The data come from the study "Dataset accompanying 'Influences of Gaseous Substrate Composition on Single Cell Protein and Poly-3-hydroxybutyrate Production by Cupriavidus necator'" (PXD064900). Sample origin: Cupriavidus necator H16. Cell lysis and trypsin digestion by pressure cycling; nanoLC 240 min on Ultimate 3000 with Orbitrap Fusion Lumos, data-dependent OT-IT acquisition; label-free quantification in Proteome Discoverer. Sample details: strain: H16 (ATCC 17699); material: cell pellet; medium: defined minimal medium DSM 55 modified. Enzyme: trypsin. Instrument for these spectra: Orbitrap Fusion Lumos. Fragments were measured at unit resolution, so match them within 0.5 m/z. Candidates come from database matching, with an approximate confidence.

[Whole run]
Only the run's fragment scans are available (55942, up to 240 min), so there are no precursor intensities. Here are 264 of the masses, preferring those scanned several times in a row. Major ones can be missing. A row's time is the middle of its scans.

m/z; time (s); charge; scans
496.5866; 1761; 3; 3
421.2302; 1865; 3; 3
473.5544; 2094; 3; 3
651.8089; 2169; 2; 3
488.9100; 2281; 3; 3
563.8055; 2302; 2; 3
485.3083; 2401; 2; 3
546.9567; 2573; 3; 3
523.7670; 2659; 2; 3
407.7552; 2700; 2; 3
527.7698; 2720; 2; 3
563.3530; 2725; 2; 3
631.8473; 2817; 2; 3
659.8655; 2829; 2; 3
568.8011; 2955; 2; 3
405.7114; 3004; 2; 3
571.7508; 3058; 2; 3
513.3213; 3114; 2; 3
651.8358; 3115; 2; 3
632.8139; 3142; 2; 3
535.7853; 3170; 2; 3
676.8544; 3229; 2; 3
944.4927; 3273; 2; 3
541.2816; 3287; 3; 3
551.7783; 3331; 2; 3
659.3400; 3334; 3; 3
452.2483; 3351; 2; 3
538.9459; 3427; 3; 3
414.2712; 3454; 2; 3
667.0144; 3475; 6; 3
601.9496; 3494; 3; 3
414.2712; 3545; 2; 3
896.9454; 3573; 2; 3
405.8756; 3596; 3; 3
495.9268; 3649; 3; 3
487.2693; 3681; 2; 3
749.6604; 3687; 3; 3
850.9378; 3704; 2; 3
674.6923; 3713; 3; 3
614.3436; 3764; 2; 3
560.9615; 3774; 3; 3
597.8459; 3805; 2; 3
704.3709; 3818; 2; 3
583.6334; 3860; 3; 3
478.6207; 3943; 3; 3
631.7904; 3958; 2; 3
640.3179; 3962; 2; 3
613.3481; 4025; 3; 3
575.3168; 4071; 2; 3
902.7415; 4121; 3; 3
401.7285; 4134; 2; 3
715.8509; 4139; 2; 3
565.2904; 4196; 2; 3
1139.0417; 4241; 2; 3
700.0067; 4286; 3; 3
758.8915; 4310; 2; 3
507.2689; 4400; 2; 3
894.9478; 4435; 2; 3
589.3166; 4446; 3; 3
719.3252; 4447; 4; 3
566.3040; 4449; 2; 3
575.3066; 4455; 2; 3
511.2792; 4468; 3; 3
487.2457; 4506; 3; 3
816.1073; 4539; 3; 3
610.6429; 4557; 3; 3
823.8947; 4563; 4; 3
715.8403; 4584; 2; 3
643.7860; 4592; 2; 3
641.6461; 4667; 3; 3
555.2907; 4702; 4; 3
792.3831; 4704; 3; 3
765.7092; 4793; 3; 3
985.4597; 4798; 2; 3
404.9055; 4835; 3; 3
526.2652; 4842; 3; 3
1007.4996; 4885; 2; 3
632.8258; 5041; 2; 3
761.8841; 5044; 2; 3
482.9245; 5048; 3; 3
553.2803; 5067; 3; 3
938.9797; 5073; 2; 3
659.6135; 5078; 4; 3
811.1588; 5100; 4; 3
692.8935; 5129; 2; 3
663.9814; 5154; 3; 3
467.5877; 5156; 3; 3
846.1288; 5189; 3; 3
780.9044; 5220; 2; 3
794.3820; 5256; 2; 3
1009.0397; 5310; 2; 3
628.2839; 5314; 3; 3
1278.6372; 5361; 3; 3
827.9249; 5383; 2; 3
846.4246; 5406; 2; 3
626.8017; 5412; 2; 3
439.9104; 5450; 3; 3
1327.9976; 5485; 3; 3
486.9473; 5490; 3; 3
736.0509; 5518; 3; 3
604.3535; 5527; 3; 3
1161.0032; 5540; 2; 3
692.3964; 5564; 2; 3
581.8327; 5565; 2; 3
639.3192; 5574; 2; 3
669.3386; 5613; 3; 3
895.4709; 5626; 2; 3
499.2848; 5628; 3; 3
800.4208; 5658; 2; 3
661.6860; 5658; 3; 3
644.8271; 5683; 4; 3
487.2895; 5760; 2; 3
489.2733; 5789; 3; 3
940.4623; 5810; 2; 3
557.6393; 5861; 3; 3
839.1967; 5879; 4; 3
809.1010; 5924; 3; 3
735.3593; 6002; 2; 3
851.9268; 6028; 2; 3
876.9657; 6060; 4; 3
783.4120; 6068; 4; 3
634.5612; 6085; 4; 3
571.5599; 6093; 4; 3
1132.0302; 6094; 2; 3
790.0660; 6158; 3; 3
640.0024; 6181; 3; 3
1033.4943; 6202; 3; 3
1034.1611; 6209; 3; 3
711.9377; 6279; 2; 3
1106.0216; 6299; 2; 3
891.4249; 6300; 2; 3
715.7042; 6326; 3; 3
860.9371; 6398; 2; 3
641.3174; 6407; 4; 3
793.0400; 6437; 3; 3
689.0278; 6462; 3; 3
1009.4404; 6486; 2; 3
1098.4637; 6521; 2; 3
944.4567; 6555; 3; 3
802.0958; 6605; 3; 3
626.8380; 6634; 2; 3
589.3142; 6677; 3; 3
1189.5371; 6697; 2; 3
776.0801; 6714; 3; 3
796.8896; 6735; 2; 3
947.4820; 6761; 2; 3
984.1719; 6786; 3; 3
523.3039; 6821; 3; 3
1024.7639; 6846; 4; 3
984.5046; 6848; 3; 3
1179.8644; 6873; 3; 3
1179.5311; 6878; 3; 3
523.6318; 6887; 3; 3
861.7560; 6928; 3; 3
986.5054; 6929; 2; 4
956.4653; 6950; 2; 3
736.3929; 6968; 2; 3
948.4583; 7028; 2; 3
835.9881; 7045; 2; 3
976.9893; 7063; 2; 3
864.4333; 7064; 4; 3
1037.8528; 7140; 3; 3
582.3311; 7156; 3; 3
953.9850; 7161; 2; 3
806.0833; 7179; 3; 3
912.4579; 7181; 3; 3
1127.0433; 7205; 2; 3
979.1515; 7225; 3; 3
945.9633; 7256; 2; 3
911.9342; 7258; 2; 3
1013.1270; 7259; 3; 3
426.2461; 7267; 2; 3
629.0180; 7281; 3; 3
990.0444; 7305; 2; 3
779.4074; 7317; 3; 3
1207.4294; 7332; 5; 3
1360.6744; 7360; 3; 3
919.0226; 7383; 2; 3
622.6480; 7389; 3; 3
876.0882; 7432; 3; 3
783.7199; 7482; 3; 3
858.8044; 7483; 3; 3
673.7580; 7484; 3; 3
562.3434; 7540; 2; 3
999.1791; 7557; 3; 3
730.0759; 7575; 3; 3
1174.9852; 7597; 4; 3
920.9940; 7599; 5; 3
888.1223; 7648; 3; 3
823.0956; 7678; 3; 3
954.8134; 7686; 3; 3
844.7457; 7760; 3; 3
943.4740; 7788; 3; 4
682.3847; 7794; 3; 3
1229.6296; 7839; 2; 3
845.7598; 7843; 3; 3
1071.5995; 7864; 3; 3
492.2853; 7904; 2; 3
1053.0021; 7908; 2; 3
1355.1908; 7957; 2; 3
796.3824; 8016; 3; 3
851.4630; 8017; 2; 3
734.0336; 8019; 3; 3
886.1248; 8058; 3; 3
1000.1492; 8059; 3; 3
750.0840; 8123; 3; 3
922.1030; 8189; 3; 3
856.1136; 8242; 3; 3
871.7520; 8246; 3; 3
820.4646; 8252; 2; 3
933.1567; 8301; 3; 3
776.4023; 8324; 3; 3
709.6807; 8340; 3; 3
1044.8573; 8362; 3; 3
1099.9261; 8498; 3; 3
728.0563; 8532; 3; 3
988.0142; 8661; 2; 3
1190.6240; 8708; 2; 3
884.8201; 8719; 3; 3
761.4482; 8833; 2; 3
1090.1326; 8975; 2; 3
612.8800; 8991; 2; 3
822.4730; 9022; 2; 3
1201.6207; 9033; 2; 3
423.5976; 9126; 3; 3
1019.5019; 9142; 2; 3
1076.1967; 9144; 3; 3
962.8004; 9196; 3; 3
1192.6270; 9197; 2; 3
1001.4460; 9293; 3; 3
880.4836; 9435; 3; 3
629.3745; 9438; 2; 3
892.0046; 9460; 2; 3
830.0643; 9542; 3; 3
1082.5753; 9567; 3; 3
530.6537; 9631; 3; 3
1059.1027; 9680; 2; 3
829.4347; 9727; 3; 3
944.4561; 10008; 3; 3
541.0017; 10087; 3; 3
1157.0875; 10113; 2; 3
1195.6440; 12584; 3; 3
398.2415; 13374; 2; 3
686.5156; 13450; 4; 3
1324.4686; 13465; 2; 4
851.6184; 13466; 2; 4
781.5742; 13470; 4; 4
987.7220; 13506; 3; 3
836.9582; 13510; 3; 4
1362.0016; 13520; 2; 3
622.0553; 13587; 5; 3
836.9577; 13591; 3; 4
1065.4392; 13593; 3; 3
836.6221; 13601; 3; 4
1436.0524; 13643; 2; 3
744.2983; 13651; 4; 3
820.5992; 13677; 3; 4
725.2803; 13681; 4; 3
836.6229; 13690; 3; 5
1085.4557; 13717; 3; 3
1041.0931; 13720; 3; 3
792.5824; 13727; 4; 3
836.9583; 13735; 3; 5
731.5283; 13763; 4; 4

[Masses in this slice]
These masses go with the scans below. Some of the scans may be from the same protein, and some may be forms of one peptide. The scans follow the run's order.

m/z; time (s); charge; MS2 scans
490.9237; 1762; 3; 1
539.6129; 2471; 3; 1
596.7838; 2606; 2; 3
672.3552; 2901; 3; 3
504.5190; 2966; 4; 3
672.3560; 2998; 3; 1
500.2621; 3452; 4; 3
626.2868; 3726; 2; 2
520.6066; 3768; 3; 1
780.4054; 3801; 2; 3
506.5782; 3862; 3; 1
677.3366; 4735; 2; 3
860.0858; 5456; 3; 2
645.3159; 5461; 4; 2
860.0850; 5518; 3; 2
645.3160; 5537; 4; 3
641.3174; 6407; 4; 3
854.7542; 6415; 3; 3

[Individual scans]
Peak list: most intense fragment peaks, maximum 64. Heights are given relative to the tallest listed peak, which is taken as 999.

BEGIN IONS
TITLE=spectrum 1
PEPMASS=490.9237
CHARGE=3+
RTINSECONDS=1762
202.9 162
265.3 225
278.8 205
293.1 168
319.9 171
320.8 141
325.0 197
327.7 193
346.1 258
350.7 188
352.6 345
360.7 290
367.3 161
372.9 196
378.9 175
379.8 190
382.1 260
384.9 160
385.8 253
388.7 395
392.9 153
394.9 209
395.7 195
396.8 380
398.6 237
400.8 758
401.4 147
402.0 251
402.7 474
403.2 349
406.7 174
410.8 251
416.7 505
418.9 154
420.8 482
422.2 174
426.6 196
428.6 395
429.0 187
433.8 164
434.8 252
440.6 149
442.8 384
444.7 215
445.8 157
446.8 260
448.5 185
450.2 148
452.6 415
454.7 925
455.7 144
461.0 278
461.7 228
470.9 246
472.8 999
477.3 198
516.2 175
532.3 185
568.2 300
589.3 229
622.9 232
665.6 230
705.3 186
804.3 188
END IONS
Annotation: 346.1 -> y3; 532.3 -> y5; 589.3 -> y6; 804.3 -> y8; 402.7 -> y8^2; 452.6 -> y9^2; 382.1 -> b4; 568.2 -> b6
Candidates, best first:
  [Gln->pyro-Glu]-QAAKDAVNTGADKAK | 40%
From: LIPOPROTEIN (H16_A3341, Q0K6G1), if the peptide is right

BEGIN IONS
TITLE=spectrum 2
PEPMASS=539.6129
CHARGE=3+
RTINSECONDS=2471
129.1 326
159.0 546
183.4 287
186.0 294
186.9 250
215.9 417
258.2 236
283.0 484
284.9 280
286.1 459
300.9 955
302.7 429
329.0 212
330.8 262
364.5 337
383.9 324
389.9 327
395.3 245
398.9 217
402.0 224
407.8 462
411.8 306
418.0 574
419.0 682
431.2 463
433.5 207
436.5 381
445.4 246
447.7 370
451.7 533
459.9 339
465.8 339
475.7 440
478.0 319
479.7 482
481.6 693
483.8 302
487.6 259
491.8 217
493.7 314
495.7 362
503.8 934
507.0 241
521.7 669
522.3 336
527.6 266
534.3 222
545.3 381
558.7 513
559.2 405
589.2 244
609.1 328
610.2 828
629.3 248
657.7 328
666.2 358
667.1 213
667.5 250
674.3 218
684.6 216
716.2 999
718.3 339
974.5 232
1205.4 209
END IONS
Annotation: 431.2 -> y4; 674.3 -> y6; 558.7 -> y11^2; 666.2 -> y13^2; 716.2 -> y14^2; 286.1 -> b3; 436.5 -> b9^2; 129.1 -> y1-H2O; 159.0 -> a2; 258.2 -> a3; 527.6 -> b11-H2O^2 or b11-NH3^2; 629.3 -> b7 or b13^2
Candidates, best first:
  DAVNTGADKAKDAVNK | 99%
From: LIPOPROTEIN (H16_A3341, Q0K6G1)

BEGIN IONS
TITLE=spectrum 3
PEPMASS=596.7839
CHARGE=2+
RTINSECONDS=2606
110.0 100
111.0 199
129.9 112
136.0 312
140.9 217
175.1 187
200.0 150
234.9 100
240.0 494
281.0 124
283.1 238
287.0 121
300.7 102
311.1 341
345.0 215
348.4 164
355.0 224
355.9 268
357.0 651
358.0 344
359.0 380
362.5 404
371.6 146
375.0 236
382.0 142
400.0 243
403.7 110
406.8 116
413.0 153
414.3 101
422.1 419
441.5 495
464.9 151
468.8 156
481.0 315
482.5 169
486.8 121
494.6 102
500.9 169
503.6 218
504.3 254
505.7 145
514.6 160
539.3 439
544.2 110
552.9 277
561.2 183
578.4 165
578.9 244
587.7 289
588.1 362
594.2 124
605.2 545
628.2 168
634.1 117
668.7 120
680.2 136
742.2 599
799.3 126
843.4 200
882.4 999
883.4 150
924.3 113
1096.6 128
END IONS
Annotation: 175.1 -> y1; 504.3 -> y4; 605.2 -> y5; 742.2 -> y6; 843.4 -> y7; 422.1 -> y7^2; 539.3 -> y9^2; 587.7 -> parent-H2O^2; 110.0 -> Imm-H; 136.0 -> Imm-Y
Candidates, best first:
  DAYTHTDLTR | 99%
From: Ribulose bisphosphate carboxylase large chain, plasmid (cbbL2, P42721)

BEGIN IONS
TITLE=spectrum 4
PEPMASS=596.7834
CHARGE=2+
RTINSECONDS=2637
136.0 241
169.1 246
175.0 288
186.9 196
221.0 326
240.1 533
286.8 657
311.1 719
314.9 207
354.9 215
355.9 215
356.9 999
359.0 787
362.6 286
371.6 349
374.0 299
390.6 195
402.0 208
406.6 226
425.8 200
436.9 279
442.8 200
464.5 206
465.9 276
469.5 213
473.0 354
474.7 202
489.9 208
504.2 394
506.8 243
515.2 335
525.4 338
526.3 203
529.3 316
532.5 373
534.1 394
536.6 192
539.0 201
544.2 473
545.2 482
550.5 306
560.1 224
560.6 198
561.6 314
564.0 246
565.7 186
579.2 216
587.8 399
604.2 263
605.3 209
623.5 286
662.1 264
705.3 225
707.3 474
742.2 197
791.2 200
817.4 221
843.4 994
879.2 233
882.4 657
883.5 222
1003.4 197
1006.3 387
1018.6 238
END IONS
Same precursor as scan 3. The peaks in common include that scan's y1, y4, y5, y6 and y7.
Annotation: 175.0 -> y1; 504.2 -> y4; 605.3 -> y5; 742.2 -> y6; 371.6 -> y6^2; 843.4 -> y7; 1006.3 -> y8; 186.9 -> b2; 560.1 -> a5; 587.8 -> parent-H2O^2; 136.0 -> Imm-Y
Candidates, best first:
  DAYTHTDLTR | 99%
From: Ribulose bisphosphate carboxylase large chain, plasmid (cbbL2, P42721)

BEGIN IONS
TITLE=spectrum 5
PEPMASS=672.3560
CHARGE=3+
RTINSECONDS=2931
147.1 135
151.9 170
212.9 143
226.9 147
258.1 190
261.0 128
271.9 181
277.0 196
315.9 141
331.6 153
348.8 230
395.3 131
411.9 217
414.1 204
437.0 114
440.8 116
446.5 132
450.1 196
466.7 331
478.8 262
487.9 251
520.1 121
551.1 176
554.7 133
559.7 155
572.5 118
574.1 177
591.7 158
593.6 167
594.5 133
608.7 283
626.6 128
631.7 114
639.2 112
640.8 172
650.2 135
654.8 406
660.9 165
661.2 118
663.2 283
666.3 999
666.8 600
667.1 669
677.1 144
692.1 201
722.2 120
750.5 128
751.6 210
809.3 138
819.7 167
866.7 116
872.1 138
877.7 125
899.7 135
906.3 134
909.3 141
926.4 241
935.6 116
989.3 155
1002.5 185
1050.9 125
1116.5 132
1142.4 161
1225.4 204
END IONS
Annotation: 147.1 -> y1; 261.0 -> y2; 1116.5 -> y11; 751.6 -> y15^2; 809.3 -> y16^2; 478.8 -> b10^2; 1142.4 -> b12
Candidates, best first:
  QAAKDAVNTGADKAKDAVNK | 90%
From: LIPOPROTEIN (H16_A3341, Q0K6G1)

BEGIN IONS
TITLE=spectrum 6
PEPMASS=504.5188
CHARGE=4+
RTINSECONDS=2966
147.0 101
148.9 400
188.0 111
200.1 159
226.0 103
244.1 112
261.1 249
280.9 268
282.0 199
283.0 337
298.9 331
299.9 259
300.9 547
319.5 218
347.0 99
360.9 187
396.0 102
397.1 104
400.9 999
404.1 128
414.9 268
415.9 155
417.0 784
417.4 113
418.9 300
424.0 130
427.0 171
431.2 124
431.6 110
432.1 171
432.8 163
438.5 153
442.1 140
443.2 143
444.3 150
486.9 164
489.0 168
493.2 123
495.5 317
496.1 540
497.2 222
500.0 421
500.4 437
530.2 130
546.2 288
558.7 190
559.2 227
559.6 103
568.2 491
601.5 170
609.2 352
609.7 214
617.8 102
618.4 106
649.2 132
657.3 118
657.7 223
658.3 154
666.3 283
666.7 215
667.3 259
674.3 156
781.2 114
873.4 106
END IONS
Annotation: 147.0 -> y1; 261.1 -> y2; 431.2 -> y4; 546.2 -> y5; 674.3 -> y6; 873.4 -> y8; 609.2 -> y12^2; 200.1 -> b2; 666.3 -> y13^2 or b7-H2O; 500.0 -> parent-H2O^4
Candidates, best first:
  QAAKDAVNTGADKAKDAVNK | 99%
From: LIPOPROTEIN (H16_A3341, Q0K6G1)

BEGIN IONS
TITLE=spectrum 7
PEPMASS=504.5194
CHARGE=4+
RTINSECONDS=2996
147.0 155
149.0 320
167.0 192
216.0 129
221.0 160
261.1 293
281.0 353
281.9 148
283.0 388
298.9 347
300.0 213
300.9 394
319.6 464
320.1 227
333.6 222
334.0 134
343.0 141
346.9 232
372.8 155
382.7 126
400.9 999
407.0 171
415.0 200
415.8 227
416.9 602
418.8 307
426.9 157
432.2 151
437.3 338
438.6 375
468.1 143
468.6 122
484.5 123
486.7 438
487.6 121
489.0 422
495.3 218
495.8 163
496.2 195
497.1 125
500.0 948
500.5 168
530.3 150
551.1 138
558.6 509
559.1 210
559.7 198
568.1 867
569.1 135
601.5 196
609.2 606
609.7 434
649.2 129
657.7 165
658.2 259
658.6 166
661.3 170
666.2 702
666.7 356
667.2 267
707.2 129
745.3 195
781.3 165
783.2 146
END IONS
The same precursor as scan 6. The peaks in common include that scan's y1, y2 and y12^2.
Annotation: 147.0 -> y1; 261.1 -> y2; 745.3 -> y7; 530.3 -> y10^2; 558.6 -> y11^2; 609.2 -> y12^2; 666.2 -> y13^2; 500.0 -> parent-H2O^4
Candidates, best first:
  QAAKDAVNTGADKAKDAVNK | 90%
From: LIPOPROTEIN (H16_A3341, Q0K6G1)

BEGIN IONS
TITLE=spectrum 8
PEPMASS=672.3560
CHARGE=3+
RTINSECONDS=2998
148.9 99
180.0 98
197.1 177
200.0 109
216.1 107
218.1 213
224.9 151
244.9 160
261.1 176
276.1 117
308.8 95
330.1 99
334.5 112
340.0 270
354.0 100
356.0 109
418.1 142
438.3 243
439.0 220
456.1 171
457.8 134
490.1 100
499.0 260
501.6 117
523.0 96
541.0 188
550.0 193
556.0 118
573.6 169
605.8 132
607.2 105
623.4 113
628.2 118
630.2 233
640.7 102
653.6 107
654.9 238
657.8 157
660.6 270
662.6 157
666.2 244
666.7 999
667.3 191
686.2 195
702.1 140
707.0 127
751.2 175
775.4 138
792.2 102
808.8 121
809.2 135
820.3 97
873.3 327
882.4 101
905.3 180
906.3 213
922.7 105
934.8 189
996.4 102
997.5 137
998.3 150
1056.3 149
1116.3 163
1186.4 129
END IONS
Same precursor as scan 5. Shared peaks include that scan's y2, y11, y15^2 and y16^2.
Annotation: 261.1 -> y2; 216.1 -> y4^2; 873.3 -> y8; 1116.3 -> y11; 751.2 -> y15^2; 808.8 -> y16^2; 200.0 -> b2 or b4^2; 934.8 -> b19^2 or y19-H2O^2
Candidates, best first:
  QAAKDAVNTGADKAKDAVNK | 90%
From: LIPOPROTEIN (H16_A3341, Q0K6G1)

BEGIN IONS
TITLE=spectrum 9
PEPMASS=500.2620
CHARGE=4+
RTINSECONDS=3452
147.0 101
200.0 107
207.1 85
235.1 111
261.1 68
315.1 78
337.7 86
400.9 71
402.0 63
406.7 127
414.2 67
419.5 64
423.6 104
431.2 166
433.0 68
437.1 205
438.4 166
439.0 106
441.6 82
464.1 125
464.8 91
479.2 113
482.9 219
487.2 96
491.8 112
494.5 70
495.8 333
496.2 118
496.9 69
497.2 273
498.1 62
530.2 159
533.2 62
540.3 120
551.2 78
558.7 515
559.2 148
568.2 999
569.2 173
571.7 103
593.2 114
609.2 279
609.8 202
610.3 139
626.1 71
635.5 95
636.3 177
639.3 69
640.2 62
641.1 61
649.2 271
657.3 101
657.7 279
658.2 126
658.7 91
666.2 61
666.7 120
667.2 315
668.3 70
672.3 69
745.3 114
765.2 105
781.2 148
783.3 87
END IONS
Against scan 6, the neutral mass is about 17.03 Da lighter. Shared peaks include scan 6's y1, y2, y4 and y12^2.
Annotation: 147.0 -> y1; 261.1 -> y2; 431.2 -> y4; 745.3 -> y7; 530.2 -> y10^2; 558.7 -> y11^2; 609.2 -> y12^2; 666.2 -> y13^2; 497.2 -> b5; 568.2 -> b6; 667.2 -> b7; 781.2 -> b8; 414.2 -> y4-NH3; 551.2 -> b6-NH3; 639.3 -> a7; 495.8 -> parent-H2O^4; 498.1 -> b5 13C; 569.2 -> b6 13C; 668.3 -> b7 13C
Candidates, best first:
  [Gln->pyro-Glu]-QAAKDAVNTGADKAKDAVNK | 99%
From: LIPOPROTEIN (H16_A3341, Q0K6G1)

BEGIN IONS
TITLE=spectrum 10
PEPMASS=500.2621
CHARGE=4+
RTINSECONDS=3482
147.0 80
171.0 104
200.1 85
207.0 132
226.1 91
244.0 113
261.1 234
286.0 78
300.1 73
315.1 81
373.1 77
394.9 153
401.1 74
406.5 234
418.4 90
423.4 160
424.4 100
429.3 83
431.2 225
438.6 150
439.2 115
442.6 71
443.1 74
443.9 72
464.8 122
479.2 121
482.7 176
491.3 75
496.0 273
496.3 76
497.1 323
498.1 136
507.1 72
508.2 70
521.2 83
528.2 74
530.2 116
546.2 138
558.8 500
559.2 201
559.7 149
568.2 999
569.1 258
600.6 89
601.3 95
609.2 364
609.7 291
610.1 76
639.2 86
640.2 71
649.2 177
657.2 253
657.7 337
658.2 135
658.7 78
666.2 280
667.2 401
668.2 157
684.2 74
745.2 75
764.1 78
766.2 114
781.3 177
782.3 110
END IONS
Same precursor as scan 9. Recurring here: scan 9's y1, y2, y4, y7, y10^2, y11^2, y12^2 and y13^2.
Annotation: 147.0 -> y1; 261.1 -> y2; 431.2 -> y4; 546.2 -> y5; 745.2 -> y7; 530.2 -> y10^2; 558.8 -> y11^2; 609.2 -> y12^2; 666.2 -> y13^2; 497.1 -> b5; 568.2 -> b6; 667.2 -> b7; 781.3 -> b8; 244.0 -> y2-NH3; 528.2 -> y5-H2O; 226.1 -> a3; 657.2 -> y6-NH3 or y13-H2O^2; 496.0 -> parent-H2O^4; 498.1 -> b5 13C; 569.1 -> b6 13C; 668.2 -> b7 13C; 782.3 -> b8 13C
Candidates, best first:
  [Gln->pyro-Glu]-QAAKDAVNTGADKAKDAVNK | 99%
From: LIPOPROTEIN (H16_A3341, Q0K6G1)

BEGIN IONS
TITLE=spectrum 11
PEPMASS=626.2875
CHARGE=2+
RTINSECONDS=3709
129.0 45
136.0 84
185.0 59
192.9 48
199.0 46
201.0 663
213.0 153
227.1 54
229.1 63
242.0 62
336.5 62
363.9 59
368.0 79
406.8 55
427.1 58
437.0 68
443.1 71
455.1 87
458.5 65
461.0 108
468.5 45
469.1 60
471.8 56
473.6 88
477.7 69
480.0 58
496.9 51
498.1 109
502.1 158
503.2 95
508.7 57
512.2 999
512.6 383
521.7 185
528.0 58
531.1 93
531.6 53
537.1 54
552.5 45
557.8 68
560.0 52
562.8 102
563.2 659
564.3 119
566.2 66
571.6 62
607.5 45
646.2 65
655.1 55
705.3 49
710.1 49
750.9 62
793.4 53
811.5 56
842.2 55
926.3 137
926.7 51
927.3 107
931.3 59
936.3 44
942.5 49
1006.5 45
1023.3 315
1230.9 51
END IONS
Annotation: 563.2 -> y4; 710.1 -> y5; 811.5 -> y6; 926.3 -> y7; 1023.3 -> y8; 512.2 -> y8^2; 229.1 -> b2; 793.4 -> y6-H2O; 1006.5 -> y8-NH3; 201.0 -> a2; 136.0 -> Imm-Y; 564.3 -> y4 13C
Candidates, best first:
  DLPDTM[Oxidation]PQYR | 85%
From: NADH-quinone oxidoreductase subunit D (nuoD, Q0KCS7)

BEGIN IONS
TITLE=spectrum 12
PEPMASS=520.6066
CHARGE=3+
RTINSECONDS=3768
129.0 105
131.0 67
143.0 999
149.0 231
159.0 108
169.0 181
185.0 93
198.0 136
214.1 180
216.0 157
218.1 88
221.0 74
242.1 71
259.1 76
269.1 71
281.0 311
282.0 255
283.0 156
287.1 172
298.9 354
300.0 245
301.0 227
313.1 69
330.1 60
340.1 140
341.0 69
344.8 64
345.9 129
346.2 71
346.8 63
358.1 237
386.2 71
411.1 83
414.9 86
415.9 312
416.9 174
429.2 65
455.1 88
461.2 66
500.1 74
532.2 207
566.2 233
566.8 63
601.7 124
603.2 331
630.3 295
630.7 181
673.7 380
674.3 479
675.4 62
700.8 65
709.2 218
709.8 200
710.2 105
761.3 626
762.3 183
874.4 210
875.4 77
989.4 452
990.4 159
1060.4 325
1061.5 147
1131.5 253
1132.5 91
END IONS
Annotation: 218.1 -> y2; 346.2 -> y3; 461.2 -> y4; 532.2 -> y5; 603.2 -> y6; 674.3 -> y7; 761.3 -> y8; 874.4 -> y9; 989.4 -> y10; 1060.4 -> y11; 1131.5 -> y12; 566.2 -> y12^2; 601.7 -> y13^2; 630.3 -> y14^2; 673.7 -> y15^2; 709.2 -> y16^2; 143.0 -> b2; 214.1 -> b3; 358.1 -> b5; 500.1 -> b7; 129.0 -> y1-H2O; 340.1 -> b5-H2O; 411.1 -> b6-H2O; 330.1 -> a5; 675.4 -> y7 13C; 762.3 -> y8 13C; 875.4 -> y9 13C; 990.4 -> y10 13C; 1061.5 -> y11 13C; 1132.5 -> y12 13C
Candidates, best first:
  AAASGAAADLSAAADKAK | 99%
From: LIPOPROTEIN (H16_A3341, Q0K6G1)

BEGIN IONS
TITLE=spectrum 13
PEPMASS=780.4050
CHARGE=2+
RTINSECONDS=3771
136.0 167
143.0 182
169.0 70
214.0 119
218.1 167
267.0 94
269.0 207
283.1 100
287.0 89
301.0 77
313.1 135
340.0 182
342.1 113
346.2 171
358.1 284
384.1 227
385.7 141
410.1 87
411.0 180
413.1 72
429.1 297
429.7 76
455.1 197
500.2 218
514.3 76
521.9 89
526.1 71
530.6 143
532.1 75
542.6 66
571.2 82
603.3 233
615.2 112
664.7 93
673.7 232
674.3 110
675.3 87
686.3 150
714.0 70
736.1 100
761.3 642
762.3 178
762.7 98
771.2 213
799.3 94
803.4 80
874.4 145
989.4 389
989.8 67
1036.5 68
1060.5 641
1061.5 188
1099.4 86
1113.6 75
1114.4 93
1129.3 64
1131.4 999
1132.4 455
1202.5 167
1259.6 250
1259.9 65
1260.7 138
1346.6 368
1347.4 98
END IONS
The same neutral mass as scan 12, in a different charge state and at about the same time. The peaks in common include scan 12's y6, y7, y8, y9, y10, y11, y12 and y15^2.
Annotation: 218.1 -> y2; 346.2 -> y3; 532.1 -> y5; 603.3 -> y6; 674.3 -> y7; 761.3 -> y8; 874.4 -> y9; 989.4 -> y10; 1060.5 -> y11; 530.6 -> y11^2; 1131.4 -> y12; 1202.5 -> y13; 1259.6 -> y14; 1346.6 -> y15; 673.7 -> y15^2; 143.0 -> b2; 214.0 -> b3; 301.0 -> b4; 358.1 -> b5; 429.1 -> b6; 500.2 -> b7; 571.2 -> b8; 686.3 -> b9; 799.3 -> b10; 1099.4 -> b14; 514.3 -> y5-H2O; 1113.6 -> y12-H2O; 1114.4 -> y12-NH3; 283.1 -> b4-H2O; 340.0 -> b5-H2O; 411.0 -> b6-H2O; 771.2 -> parent-H2O^2; 762.3 -> y8 13C; 1061.5 -> y11 13C; 1132.4 -> y12 13C; 1347.4 -> y15 13C
Candidates, best first:
  AAASGAAADLSAAADKAK | 99%
From: LIPOPROTEIN (H16_A3341, Q0K6G1)

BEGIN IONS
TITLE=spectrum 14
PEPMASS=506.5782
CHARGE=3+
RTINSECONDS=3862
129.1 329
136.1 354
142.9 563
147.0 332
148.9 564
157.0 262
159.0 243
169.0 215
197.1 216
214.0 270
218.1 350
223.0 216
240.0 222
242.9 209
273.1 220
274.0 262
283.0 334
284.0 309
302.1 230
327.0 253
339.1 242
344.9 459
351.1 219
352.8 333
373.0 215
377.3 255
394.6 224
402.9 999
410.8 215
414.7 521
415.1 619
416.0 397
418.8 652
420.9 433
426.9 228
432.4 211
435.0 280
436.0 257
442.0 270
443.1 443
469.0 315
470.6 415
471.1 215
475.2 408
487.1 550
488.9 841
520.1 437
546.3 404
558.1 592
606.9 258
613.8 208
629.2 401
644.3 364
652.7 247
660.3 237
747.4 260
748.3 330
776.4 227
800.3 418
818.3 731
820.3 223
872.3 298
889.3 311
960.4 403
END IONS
Annotation: 147.0 -> y1; 218.1 -> y2; 475.2 -> y5; 546.3 -> y6; 660.3 -> y7; 747.4 -> y8; 818.3 -> y9; 889.3 -> y10; 960.4 -> y11; 652.7 -> y15^2; 142.9 -> b2; 214.0 -> b3; 487.1 -> b6; 629.2 -> b8; 351.1 -> b9^2; 872.3 -> y10-NH3; 283.0 -> b4-H2O; 377.3 -> b10-H2O^2; 273.1 -> a4; 558.1 -> b7 or b14^2
Candidates, best first:
  AAASDAAAAASNAADAAK | 99%
From: LIPOPROTEIN (H16_A3341, Q0K6G1)

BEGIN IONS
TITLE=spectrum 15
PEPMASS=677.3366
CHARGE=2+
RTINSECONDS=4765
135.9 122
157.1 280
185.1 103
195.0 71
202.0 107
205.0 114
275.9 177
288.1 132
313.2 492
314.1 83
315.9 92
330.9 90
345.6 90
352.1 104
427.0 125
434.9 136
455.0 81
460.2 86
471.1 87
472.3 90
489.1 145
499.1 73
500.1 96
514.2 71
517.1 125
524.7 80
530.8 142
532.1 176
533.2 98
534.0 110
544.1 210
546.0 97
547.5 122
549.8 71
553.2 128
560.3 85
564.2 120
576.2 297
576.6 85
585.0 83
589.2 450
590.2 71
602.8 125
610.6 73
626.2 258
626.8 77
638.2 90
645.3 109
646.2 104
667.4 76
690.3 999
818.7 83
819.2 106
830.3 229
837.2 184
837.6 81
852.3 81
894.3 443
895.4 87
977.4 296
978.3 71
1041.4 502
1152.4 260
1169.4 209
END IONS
Annotation: 288.1 -> y2; 532.1 -> y4; 589.2 -> y5; 690.3 -> y6; 345.6 -> y6^2; 837.2 -> y7; 894.3 -> y8; 1041.4 -> y9; 1169.4 -> y10; 185.1 -> b2; 313.2 -> b3; 460.2 -> b4; 517.1 -> b5; 514.2 -> y4-H2O; 1152.4 -> y10-NH3; 499.1 -> b5-H2O; 500.1 -> b5-NH3; 489.1 -> a5; 157.1 -> a2 or y1-H2O; 590.2 -> y5 13C; 895.4 -> y8 13C
Candidates, best first:
  ALQM[Oxidation]GFTGPM[Oxidation]LR | 99%
From: NADH-quinone oxidoreductase subunit D (nuoD, Q0KCS7)

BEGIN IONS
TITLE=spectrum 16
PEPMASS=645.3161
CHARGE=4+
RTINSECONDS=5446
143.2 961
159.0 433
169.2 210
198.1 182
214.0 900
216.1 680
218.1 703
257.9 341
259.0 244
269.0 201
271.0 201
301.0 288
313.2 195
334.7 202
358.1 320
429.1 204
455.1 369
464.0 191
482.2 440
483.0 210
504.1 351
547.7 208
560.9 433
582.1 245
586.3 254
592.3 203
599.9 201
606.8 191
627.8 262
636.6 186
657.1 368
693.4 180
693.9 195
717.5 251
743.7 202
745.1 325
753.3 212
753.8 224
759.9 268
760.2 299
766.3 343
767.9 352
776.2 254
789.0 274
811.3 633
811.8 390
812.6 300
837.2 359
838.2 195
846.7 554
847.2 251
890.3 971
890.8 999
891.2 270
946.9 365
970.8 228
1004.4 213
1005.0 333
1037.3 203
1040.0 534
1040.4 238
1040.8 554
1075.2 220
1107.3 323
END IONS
Against scan 12, this peptide measures about 1018.44 Da heavier. Recurring here: scan 12's b2, b3, b5 and y2.
Annotation: 218.1 -> y2; 766.3 -> y8; 837.2 -> y9; 1037.3 -> y11; 776.2 -> y16^2; 811.3 -> y17^2; 846.7 -> y18^2; 890.8 -> y19^2; 946.9 -> y20^2; 1005.0 -> y21^2; 1040.0 -> y22^2; 693.9 -> y22^3; 717.5 -> y23^3; 760.2 -> y25^3; 143.2 -> b2; 214.0 -> b3; 301.0 -> b4; 358.1 -> b5; 429.1 -> b6; 482.2 -> b7-H2O; 838.2 -> y9 13C
Candidates, best first:
  AAASGAAADLSAAADKAKAEAGSAM[Oxidation]ADAK | 99%
From: LIPOPROTEIN (H16_A3341, Q0K6G1)

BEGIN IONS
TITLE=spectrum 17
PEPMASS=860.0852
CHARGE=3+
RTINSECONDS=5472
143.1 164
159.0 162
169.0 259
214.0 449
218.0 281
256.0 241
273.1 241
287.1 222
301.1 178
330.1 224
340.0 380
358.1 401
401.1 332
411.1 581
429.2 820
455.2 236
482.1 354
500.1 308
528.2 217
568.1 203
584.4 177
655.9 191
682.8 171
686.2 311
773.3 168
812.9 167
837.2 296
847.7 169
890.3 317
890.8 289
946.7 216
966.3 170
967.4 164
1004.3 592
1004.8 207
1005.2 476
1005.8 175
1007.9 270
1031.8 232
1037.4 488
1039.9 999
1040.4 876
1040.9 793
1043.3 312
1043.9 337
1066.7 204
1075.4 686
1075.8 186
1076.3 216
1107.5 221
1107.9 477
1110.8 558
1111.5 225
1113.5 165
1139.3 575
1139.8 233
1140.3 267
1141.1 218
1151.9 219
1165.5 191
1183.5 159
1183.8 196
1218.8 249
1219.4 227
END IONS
The same neutral mass as scan 16, in a different charge state and at about the same time. The peaks in common include that scan's b5, b6, y2, y9, y11, y19^2, y20^2 and y22^2.
Annotation: 218.0 -> y2; 837.2 -> y9; 966.3 -> y10; 1037.4 -> y11; 1165.5 -> y12; 682.8 -> y14^2; 890.3 -> y19^2; 946.7 -> y20^2; 1004.3 -> y21^2; 1039.9 -> y22^2; 1075.4 -> y23^2; 1110.8 -> y24^2; 1139.3 -> y25^2; 1183.5 -> y26^2; 1218.8 -> y27^2; 812.9 -> y27^3; 143.1 -> b2; 214.0 -> b3; 301.1 -> b4; 358.1 -> b5; 429.2 -> b6; 500.1 -> b7; 686.2 -> b9; 411.1 -> b6-H2O; 482.1 -> b7-H2O; 273.1 -> a4; 330.1 -> a5
Candidates, best first:
  AAASGAAADLSAAADKAKAEAGSAM[Oxidation]ADAK | 99%
From: LIPOPROTEIN (H16_A3341, Q0K6G1)

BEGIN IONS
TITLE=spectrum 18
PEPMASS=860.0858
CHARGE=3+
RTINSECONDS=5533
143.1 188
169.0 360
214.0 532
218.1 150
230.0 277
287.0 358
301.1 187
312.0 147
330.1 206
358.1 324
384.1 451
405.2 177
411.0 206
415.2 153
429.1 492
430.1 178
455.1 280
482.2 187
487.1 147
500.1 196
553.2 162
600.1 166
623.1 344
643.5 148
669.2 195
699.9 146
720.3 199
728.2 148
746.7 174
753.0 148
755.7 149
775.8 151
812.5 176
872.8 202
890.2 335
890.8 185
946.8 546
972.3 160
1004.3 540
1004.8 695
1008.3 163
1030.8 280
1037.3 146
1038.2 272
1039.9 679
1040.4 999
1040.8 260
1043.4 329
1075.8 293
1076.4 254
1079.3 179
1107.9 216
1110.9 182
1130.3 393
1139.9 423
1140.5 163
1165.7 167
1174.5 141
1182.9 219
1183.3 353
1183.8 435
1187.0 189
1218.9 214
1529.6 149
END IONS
Same neutral mass as scan 16, in a different charge state. Shared peaks include that scan's b5, b6, y2, y11, y16^2, y20^2, y21^2 and y22^2.
Annotation: 218.1 -> y2; 1037.3 -> y11; 1165.7 -> y12; 775.8 -> y16^2; 890.2 -> y19^2; 946.8 -> y20^2; 1004.8 -> y21^2; 1040.4 -> y22^2; 1075.8 -> y23^2; 1110.9 -> y24^2; 1139.9 -> y25^2; 1183.3 -> y26^2; 1218.9 -> y27^2; 143.1 -> b2; 214.0 -> b3; 301.1 -> b4; 358.1 -> b5; 429.1 -> b6; 500.1 -> b7; 411.0 -> b6-H2O; 482.2 -> b7-H2O; 553.2 -> b8-H2O; 330.1 -> a5; 430.1 -> b6 13C
Candidates, best first:
  AAASGAAADLSAAADKAKAEAGSAM[Oxidation]ADAK | 99%
From: LIPOPROTEIN (H16_A3341, Q0K6G1)

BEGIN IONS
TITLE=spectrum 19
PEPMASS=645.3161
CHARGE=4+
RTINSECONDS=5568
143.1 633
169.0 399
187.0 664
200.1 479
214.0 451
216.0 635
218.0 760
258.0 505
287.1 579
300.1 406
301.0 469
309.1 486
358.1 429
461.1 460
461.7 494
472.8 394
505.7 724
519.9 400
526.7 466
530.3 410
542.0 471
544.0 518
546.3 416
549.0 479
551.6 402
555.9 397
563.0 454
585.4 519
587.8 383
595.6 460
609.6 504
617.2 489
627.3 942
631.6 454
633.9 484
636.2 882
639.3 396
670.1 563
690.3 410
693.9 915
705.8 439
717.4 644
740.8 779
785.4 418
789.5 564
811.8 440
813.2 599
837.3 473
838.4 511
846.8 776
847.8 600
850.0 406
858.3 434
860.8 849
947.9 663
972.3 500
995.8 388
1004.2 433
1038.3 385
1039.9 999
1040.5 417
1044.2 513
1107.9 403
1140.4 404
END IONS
The same precursor as scan 16, but 2 min later. Recurring here: scan 16's b2, b3, b4, b5, y2, y9 and y22^2.
Annotation: 218.0 -> y2; 837.3 -> y9; 740.8 -> y15^2; 1039.9 -> y22^2; 143.1 -> b2; 214.0 -> b3; 301.0 -> b4; 358.1 -> b5; 811.8 -> y17^2 or b28^3
Candidates, best first:
  AAASGAAADLSAAADKAKAEAGSAM[Oxidation]ADAK | 99%
From: LIPOPROTEIN (H16_A3341, Q0K6G1)

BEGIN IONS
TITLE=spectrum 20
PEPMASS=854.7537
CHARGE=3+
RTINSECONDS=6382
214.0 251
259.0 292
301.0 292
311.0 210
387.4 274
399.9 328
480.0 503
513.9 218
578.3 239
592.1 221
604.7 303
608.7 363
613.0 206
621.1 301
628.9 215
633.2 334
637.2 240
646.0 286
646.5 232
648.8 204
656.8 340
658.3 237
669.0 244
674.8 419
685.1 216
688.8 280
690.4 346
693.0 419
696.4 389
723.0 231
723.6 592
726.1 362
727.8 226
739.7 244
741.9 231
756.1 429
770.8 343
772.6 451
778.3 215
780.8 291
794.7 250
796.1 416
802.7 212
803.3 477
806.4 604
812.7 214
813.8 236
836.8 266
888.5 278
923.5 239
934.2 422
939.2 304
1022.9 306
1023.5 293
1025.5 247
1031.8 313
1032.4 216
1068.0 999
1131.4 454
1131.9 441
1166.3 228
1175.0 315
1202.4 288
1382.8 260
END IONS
Compared with scan 17, the neutral mass is about 15.99 Da lighter. The peaks in common include scan 17's b3 and b4. Moved by the same mass, divided by the ion's charge: scan 17's y14^2 to 674.8, y20^2 to 939.2, y22^2 to 1031.8, y25^2 to 1131.4.
Annotation: 693.0 -> y7; 674.8 -> y14^2; 803.3 -> y17^2; 939.2 -> y20^2; 1031.8 -> y22^2; 1068.0 -> y23^2; 1131.4 -> y25^2; 1175.0 -> y26^2; 214.0 -> b3; 301.0 -> b4; 1166.3 -> y26-H2O^2; 658.3 -> a9
Candidates, best first:
  AAASGAAADLSAAADKAKAEAGSAMADAK | 90%
From: LIPOPROTEIN (H16_A3341, Q0K6G1)

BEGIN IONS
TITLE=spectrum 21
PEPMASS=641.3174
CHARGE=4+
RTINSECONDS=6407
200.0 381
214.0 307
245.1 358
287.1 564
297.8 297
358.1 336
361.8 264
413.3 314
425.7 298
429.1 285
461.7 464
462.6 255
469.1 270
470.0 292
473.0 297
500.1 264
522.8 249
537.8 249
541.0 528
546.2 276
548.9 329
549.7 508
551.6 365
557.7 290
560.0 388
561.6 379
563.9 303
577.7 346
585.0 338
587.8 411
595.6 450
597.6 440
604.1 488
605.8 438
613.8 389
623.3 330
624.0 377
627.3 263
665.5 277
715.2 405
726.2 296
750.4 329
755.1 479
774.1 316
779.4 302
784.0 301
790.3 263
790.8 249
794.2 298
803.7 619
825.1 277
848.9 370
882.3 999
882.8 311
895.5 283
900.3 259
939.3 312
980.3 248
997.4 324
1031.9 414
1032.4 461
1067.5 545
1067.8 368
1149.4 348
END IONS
The same neutral mass as scan 20, at another charge and at about the same time. Shared peaks include scan 20's b3, y17^2 and y20^2.
Annotation: 750.4 -> y8; 1149.4 -> y12; 803.7 -> y17^2; 560.0 -> y18^3; 882.3 -> y19^2; 939.3 -> y20^2; 1032.4 -> y22^2; 1067.5 -> y23^2; 784.0 -> y26^3; 214.0 -> b3; 358.1 -> b5; 429.1 -> b6; 500.1 -> b7
Candidates, best first:
  AAASGAAADLSAAADKAKAEAGSAMADAK | 99%
From: LIPOPROTEIN (H16_A3341, Q0K6G1)

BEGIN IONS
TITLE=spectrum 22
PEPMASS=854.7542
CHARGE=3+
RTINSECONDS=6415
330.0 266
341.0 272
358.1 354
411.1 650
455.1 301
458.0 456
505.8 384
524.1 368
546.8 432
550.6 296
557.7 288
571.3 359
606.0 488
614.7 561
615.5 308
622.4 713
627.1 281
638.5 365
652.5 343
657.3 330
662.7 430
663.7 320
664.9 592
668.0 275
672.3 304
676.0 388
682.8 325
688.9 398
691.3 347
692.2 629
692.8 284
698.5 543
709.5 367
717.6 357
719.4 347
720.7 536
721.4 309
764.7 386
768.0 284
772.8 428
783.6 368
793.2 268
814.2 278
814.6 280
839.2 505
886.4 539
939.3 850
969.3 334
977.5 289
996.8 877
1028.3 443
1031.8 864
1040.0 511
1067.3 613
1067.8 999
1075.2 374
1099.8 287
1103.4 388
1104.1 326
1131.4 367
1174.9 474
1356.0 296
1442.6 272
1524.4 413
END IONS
Same precursor as scan 20. The peaks in common include scan 20's y22^2, y23^2, y25^2 and y26^2.
Annotation: 606.0 -> y6; 768.0 -> y16^2; 839.2 -> y18^2; 996.8 -> y21^2; 664.9 -> y21^3; 1031.8 -> y22^2; 1067.8 -> y23^2; 1103.4 -> y24^2; 1131.4 -> y25^2; 1174.9 -> y26^2; 358.1 -> b5; 571.3 -> b8; 886.4 -> b11; 1028.3 -> b13; 550.6 -> b14^2; 668.0 -> b9-H2O; 330.0 -> a5; 411.1 -> y9^2 or b6-H2O; 939.3 -> y20^2 or b12-H2O
Candidates, best first:
  AAASGAAADLSAAADKAKAEAGSAMADAK | 90%
From: LIPOPROTEIN (H16_A3341, Q0K6G1)

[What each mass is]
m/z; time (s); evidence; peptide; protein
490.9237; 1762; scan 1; [Gln->pyro-Glu]-QAAKDAVNTGADKAK (only a guess); LIPOPROTEIN (Q0K6G1), if the peptide is right
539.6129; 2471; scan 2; DAVNTGADKAKDAVNK; LIPOPROTEIN (Q0K6G1)
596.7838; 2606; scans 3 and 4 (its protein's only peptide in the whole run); DAYTHTDLTR; cbbL2 (rests on one peptide)
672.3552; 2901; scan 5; QAAKDAVNTGADKAKDAVNK; LIPOPROTEIN (Q0K6G1)
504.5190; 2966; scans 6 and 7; QAAKDAVNTGADKAKDAVNK; LIPOPROTEIN (Q0K6G1)
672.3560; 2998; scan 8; QAAKDAVNTGADKAKDAVNK; LIPOPROTEIN (Q0K6G1)
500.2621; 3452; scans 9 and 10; [Gln->pyro-Glu]-QAAKDAVNTGADKAKDAVNK; LIPOPROTEIN (Q0K6G1)
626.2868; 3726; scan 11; DLPDTM[Oxidation]PQYR; nuoD
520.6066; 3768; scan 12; AAASGAAADLSAAADKAK; LIPOPROTEIN (Q0K6G1)
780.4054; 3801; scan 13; AAASGAAADLSAAADKAK; LIPOPROTEIN (Q0K6G1)
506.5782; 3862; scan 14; AAASDAAAAASNAADAAK; LIPOPROTEIN (Q0K6G1)
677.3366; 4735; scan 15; ALQM[Oxidation]GFTGPM[Oxidation]LR; nuoD
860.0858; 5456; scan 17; AAASGAAADLSAAADKAKAEAGSAM[Oxidation]ADAK; LIPOPROTEIN (Q0K6G1)
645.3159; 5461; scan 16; AAASGAAADLSAAADKAKAEAGSAM[Oxidation]ADAK; LIPOPROTEIN (Q0K6G1)
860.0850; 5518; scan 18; AAASGAAADLSAAADKAKAEAGSAM[Oxidation]ADAK; LIPOPROTEIN (Q0K6G1)
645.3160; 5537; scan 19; AAASGAAADLSAAADKAKAEAGSAM[Oxidation]ADAK; LIPOPROTEIN (Q0K6G1)
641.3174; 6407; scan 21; AAASGAAADLSAAADKAKAEAGSAMADAK; LIPOPROTEIN (Q0K6G1)
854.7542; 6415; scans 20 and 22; AAASGAAADLSAAADKAKAEAGSAMADAK; LIPOPROTEIN (Q0K6G1)

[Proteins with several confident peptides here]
- Scans 2, 5, 6, 7, 8, 9, 10, 12, 13, 14, 16, 17, 18, 19, 20, 21 and 22: 5 peptides of LIPOPROTEIN (H16_A3341, Q0K6G1). These scans cover residues 43-109 of its 109 residues. Scan 1 may belong here too.
- Scans 11 and 15: 2 peptides of NADH-quinone oxidoreductase subunit D (nuoD, Q0KCS7). These scans cover residues 162-171 and 235-246 of its 417 residues.